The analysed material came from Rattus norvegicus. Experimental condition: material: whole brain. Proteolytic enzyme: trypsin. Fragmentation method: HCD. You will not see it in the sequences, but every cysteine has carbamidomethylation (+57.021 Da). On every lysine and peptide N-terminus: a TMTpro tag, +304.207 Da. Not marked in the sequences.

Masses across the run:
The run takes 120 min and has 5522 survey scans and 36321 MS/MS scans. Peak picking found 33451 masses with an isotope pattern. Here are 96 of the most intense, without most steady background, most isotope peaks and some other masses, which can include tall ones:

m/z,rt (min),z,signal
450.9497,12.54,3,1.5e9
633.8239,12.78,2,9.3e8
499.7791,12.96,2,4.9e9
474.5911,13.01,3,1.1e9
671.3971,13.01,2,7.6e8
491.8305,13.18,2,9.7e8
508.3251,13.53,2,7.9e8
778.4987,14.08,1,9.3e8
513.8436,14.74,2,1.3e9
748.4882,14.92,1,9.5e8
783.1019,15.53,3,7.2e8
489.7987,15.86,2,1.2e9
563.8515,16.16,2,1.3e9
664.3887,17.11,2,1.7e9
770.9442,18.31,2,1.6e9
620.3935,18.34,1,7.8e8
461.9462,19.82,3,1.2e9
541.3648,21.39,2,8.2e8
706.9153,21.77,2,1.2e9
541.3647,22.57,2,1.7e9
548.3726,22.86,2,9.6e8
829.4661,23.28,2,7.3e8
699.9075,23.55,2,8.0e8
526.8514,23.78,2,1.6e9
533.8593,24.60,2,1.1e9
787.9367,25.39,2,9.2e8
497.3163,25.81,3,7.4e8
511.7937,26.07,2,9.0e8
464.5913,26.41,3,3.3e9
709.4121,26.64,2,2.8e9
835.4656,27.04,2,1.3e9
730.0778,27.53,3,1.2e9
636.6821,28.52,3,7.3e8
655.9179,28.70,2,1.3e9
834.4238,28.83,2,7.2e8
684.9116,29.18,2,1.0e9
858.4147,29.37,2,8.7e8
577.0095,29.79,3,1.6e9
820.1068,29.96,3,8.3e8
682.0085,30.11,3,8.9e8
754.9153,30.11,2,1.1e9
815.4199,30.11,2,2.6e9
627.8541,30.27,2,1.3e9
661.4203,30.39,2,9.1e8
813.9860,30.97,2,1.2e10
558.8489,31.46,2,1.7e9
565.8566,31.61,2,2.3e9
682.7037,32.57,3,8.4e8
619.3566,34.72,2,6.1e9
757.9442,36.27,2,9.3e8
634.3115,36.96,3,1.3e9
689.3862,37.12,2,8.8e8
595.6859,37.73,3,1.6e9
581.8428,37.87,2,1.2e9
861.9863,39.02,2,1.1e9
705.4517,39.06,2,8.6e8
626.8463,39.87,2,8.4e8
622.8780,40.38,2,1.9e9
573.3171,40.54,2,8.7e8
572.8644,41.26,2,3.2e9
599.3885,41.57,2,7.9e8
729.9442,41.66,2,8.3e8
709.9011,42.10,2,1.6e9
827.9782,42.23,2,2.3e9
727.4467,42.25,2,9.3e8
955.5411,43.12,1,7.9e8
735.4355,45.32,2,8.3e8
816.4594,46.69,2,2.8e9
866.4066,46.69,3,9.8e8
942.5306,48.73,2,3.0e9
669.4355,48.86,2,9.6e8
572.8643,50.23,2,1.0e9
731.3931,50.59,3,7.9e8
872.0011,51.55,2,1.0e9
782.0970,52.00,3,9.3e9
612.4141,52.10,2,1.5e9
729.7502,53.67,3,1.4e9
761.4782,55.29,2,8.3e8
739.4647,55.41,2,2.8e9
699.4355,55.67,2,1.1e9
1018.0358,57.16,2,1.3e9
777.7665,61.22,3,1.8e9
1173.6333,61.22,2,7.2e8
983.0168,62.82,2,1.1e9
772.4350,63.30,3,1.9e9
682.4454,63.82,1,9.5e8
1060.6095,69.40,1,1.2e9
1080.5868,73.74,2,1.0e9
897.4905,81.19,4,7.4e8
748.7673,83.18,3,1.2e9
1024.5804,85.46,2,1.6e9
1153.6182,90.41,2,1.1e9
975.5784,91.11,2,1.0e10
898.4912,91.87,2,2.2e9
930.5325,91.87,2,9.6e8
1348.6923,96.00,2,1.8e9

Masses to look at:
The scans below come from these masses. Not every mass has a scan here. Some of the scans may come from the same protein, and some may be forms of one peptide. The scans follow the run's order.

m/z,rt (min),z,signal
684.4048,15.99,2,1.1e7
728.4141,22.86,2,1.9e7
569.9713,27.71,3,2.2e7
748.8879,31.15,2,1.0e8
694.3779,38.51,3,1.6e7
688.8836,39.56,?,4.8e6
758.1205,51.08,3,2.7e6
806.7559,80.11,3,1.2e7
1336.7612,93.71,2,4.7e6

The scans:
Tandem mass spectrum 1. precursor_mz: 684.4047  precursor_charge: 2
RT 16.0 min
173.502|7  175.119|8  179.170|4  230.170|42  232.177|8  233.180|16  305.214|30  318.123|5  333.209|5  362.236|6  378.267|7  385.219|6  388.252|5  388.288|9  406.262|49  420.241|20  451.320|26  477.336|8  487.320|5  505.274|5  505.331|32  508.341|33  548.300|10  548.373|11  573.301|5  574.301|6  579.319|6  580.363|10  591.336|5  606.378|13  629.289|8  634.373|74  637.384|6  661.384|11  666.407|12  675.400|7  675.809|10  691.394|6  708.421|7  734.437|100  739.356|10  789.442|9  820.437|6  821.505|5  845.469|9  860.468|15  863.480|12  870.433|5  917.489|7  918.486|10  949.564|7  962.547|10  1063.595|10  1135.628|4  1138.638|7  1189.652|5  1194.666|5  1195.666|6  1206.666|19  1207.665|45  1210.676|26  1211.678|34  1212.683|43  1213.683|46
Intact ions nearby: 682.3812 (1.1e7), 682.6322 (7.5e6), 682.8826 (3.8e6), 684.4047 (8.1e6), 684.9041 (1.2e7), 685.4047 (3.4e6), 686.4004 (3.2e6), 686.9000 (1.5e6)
Best hit: LSEPEGK - 95%
Fragment ions: 451.320 (y1), 508.341 (y2), 637.384 (y3), 734.437 (y4), 863.480 (y5), 505.331 (b2), 634.373 (b3), 860.468 (b5), 917.489 (b6), 845.469 (y5-H2O), 487.320 (b2-H2O), 477.336 (a2), 606.378 (a3), 675.400 (parent-H2O++), 305.214 (tag ion)

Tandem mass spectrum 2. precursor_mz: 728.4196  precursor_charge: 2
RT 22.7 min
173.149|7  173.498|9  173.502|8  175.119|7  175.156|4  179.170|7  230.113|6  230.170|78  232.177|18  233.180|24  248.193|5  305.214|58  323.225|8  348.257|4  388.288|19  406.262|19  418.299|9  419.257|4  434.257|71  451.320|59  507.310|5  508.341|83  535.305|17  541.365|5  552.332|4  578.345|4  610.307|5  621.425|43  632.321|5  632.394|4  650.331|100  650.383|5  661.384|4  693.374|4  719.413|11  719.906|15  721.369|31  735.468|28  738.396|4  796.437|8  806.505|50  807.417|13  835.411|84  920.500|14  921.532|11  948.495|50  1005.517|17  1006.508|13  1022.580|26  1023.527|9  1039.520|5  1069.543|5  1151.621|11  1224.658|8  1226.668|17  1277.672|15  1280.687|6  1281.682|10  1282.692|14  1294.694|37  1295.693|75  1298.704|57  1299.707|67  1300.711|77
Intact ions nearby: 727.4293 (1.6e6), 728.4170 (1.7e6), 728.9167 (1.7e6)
Best hit: ETDANLGK - 99%
Fragment ions: 451.320 (y1), 508.341 (y2), 621.425 (y3), 735.468 (y4), 806.505 (y5), 921.532 (y6), 1022.580 (y7), 434.257 (b1), 535.305 (b2), 650.331 (b3), 721.369 (b4), 835.411 (b5), 948.495 (b6), 1005.517 (b7), 632.321 (b3-H2O), 406.262 (a1), 507.310 (a2), 693.374 (a4), 807.417 (a5), 920.500 (a6), 719.413 (parent-H2O++), 719.906 (parent-NH3++), 305.214 (tag ion)

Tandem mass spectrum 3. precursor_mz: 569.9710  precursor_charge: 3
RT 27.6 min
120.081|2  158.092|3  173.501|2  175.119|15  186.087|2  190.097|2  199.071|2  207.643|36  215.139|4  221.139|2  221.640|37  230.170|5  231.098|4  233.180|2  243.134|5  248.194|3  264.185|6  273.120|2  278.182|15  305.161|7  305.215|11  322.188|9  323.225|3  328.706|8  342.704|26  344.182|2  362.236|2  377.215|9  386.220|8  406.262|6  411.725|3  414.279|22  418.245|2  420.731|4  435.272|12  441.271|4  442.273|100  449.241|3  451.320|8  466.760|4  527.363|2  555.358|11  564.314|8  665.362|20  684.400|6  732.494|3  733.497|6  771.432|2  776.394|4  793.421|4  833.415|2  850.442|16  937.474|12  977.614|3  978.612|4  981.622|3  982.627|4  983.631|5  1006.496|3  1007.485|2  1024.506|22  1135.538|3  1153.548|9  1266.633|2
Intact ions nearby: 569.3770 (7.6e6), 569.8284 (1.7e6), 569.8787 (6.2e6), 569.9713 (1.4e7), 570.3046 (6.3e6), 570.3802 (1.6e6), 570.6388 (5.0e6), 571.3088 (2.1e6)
Best hit: HLESSGQTEIFR - 99%
Fragment ions: 175.119 (y1), 322.188 (y2), 435.272 (y3), 564.314 (y4), 665.362 (y5), 793.421 (y6), 850.442 (y7), 937.474 (y8), 1024.506 (y9), 1153.548 (y10), 1266.633 (y11), 442.273 (b1), 221.640 (b1++), 555.358 (b2), 278.182 (b2++), 684.400 (b3), 342.704 (b3++), 771.432 (b4), 386.220 (b4++), 158.092 (y1-NH3), 305.161 (y2-NH3), 418.245 (y3-NH3), 776.394 (y6-NH3), 833.415 (y7-NH3), 1006.496 (y9-H2O), 1007.485 (y9-NH3), 1135.538 (y10-H2O), 377.215 (b4-H2O++), 420.731 (b5-H2O++), 449.241 (b6-H2O++), 414.279 (a1), 527.363 (a2), 186.087 (int GQ), 215.139 (int LE-CO), 231.098 (int TE), 243.134 (int LE), 273.120 (int SGQ), 344.182 (int TEI), 120.081 (immonium F), 305.215 (tag ion)

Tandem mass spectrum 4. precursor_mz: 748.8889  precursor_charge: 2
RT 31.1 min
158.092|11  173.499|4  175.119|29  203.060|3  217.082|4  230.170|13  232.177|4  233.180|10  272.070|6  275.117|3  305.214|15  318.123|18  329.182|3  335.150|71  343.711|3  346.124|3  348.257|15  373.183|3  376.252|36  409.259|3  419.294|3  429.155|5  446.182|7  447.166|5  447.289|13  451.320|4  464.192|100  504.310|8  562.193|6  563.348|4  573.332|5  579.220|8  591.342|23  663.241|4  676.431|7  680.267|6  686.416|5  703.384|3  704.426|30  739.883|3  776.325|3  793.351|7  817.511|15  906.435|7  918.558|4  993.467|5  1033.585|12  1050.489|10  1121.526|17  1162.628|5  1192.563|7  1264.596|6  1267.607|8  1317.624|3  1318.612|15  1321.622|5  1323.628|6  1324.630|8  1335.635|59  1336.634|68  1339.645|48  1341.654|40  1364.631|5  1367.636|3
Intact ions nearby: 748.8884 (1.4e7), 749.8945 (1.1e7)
Best hit: AAGSLLTDECR - 99%
Fragment ions: 175.119 (y1), 335.150 (y2), 464.192 (y3), 579.220 (y4), 680.267 (y5), 793.351 (y6), 906.435 (y7), 993.467 (y8), 1050.489 (y9), 1121.526 (y10), 376.252 (b1), 447.289 (b2), 504.310 (b3), 591.342 (b4), 704.426 (b5), 817.511 (b6), 918.558 (b7), 1033.585 (b8), 1162.628 (b9), 158.092 (y1-NH3), 318.123 (y2-NH3), 446.182 (y3-H2O), 447.166 (y3-NH3), 562.193 (y4-NH3), 663.241 (y5-NH3), 776.325 (y6-NH3), 573.332 (b4-H2O), 686.416 (b5-H2O), 348.257 (a1), 419.294 (a2), 563.348 (a4), 676.431 (a5), 739.883 (parent-H2O++), 217.082 (int TD), 329.182 (int AGSL), 346.124 (int TDE), 305.214 (tag ion)

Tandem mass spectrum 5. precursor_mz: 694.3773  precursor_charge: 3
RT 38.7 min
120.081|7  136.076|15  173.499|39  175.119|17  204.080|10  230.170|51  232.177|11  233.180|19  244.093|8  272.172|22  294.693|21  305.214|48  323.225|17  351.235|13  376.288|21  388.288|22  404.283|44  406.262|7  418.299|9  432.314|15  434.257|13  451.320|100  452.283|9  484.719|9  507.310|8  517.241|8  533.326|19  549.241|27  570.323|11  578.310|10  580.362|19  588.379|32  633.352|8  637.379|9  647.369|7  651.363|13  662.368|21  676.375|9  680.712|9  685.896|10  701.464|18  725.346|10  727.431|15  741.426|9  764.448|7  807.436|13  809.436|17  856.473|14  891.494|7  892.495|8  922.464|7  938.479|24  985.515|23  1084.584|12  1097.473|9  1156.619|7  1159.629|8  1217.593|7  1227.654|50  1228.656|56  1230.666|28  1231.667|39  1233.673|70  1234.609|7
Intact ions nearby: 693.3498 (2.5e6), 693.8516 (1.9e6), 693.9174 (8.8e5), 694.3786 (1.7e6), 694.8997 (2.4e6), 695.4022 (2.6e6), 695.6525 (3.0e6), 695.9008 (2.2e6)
Best hit: EGSM[+15.9949]ENEIAVLHK - 99%
Fragment ions: 451.320 (y1), 588.379 (y2), 294.693 (y2++), 701.464 (y3), 351.235 (y3++), 434.257 (b1), 578.310 (b3), 725.346 (b4), 1097.473 (b7), 1217.593 (b9-CH4SO), 406.262 (a1), 305.214 (tag ion)

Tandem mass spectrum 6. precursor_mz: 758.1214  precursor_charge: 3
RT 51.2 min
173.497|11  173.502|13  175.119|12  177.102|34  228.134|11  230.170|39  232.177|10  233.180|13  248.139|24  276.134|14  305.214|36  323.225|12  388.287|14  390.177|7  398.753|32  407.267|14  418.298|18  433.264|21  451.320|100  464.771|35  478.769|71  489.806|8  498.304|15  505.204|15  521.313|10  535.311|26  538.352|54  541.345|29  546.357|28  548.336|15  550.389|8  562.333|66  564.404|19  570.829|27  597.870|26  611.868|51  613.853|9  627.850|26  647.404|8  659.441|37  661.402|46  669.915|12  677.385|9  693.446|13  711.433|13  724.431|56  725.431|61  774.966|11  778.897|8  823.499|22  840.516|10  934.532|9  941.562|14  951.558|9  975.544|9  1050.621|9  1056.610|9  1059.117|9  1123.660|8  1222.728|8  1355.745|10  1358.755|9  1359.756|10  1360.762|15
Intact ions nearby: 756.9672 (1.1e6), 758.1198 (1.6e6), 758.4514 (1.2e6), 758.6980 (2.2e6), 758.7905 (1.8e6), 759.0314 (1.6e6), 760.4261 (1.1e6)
Best hit: KEEQVVQVWSK - 99%
Fragment ions: 451.320 (y1), 538.352 (y2), 724.431 (y3), 823.499 (y4), 951.558 (y5), 1050.621 (y6), 498.304 (b3++), 1123.660 (b4), 562.333 (b4++), 1222.728 (b5), 611.868 (b5++), 661.402 (b6++), 725.431 (b7++), 774.966 (b8++), 934.532 (y5-NH3), 305.214 (tag ion)

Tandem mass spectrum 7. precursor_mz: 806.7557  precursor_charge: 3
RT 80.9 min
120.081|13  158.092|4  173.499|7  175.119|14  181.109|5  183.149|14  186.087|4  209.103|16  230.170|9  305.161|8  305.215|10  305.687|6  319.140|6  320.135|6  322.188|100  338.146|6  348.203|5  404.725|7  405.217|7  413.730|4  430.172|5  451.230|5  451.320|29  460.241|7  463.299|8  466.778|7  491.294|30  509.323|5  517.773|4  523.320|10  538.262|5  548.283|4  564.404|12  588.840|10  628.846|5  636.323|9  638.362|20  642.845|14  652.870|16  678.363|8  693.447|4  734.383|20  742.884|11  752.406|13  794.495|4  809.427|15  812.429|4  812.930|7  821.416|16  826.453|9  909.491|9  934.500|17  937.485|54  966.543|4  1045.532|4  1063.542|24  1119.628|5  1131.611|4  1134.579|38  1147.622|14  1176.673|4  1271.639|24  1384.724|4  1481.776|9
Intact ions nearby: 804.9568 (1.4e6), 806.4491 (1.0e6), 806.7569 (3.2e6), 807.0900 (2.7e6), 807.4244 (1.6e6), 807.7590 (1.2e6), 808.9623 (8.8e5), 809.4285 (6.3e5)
Best hit: WFNGQPIHAELSPVTDFR - 99%
Fragment ions: 175.119 (y1), 322.188 (y2), 538.262 (y4), 734.383 (y6), 821.416 (y7), 934.500 (y8), 1063.542 (y9), 1134.579 (y10), 1271.639 (y11), 636.323 (y11++), 1384.724 (y12), 1481.776 (y13), 491.294 (b1), 638.362 (b2), 752.406 (b3), 809.427 (b4), 937.485 (b5), 1147.622 (b7), 642.845 (b8++), 678.363 (b9++), 742.884 (b10++), 158.092 (y1-NH3), 305.161 (y2-NH3), 1045.532 (y9-H2O), 463.299 (a1), 909.491 (a5), 1119.628 (a7), 181.109 (int HA-CO), 186.087 (int GQ), 209.103 (int HA), 319.140 (int FNG), 320.135 (int HAE-H2O), 338.146 (int HAE), 348.203 (int PIH), 451.230 (int IHAE), 548.283 (int PIHAE), 120.081 (immonium F), 305.215 (tag ion)

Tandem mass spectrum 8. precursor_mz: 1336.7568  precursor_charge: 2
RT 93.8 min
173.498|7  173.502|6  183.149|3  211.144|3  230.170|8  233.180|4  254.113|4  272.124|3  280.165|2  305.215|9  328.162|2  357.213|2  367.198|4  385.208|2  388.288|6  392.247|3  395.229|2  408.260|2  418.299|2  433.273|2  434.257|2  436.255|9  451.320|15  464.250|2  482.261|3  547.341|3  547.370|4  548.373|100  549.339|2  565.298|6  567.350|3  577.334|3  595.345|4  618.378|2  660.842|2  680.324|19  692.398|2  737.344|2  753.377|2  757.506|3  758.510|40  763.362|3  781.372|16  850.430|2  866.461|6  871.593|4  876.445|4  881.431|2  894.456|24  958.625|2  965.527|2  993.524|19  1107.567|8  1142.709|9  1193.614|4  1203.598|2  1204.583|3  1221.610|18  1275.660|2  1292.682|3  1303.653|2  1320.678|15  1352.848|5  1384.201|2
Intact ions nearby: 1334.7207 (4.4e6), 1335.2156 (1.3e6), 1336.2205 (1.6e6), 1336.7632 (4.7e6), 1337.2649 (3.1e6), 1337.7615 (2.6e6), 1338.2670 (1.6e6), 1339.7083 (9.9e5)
Best hit: MEDTLVNNVPLPSSLPLPK - 99%
Fragment ions: 451.320 (y1), 548.373 (y2), 758.510 (y4), 871.593 (y5), 958.625 (y6), 1142.709 (y8), 1352.848 (y10), 436.255 (b1), 565.298 (b2), 680.324 (b3), 781.372 (b4), 894.456 (b5), 993.524 (b6), 1107.567 (b7), 1221.610 (b8), 1320.678 (b9), 763.362 (b4-H2O), 876.445 (b5-H2O), 1203.598 (b8-H2O), 1204.583 (b8-NH3), 1303.653 (b9-NH3), 408.260 (a1), 753.377 (a4), 866.461 (a5), 965.527 (a6), 1193.614 (a8), 1292.682 (a9), 183.149 (int PL-CO), 211.144 (int PL), 254.113 (int PSS-H2O), 272.124 (int PSS), 328.162 (int VNN), 385.208 (int LPSS), 395.229 (int PLPS), 482.261 (int PLPSS), 595.345 (int PLPSSL), 305.215 (tag ion)

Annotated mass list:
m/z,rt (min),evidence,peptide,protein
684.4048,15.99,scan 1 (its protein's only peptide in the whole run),LSEPEGK,Abcc4 (rests on one peptide)
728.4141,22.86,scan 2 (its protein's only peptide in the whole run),ETDANLGK,Vti1a (rests on one peptide)
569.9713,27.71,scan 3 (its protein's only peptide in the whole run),HLESSGQTEIFR,Vipas39 (rests on one peptide)
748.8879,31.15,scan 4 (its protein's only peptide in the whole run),AAGSLLTDECR,Macrod1 (rests on one peptide)
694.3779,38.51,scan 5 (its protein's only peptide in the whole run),EGSM[+15.9949]ENEIAVLHK,Camk1 (rests on one peptide)
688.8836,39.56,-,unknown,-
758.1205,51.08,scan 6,KEEQVVQVWSK,Prrc2c
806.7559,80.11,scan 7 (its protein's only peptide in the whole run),WFNGQPIHAELSPVTDFR,U2af1 (rests on one peptide)
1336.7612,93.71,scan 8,MEDTLVNNVPLPSSLPLPK,Prrc2c

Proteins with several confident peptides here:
- Scans 6 and 8: 2 peptides of Proline-rich coiled-coil 2C (Prrc2c, A0ABK0LXS5). These scans cover residues 1688-1698 and 2172-2190 of its 2864 residues.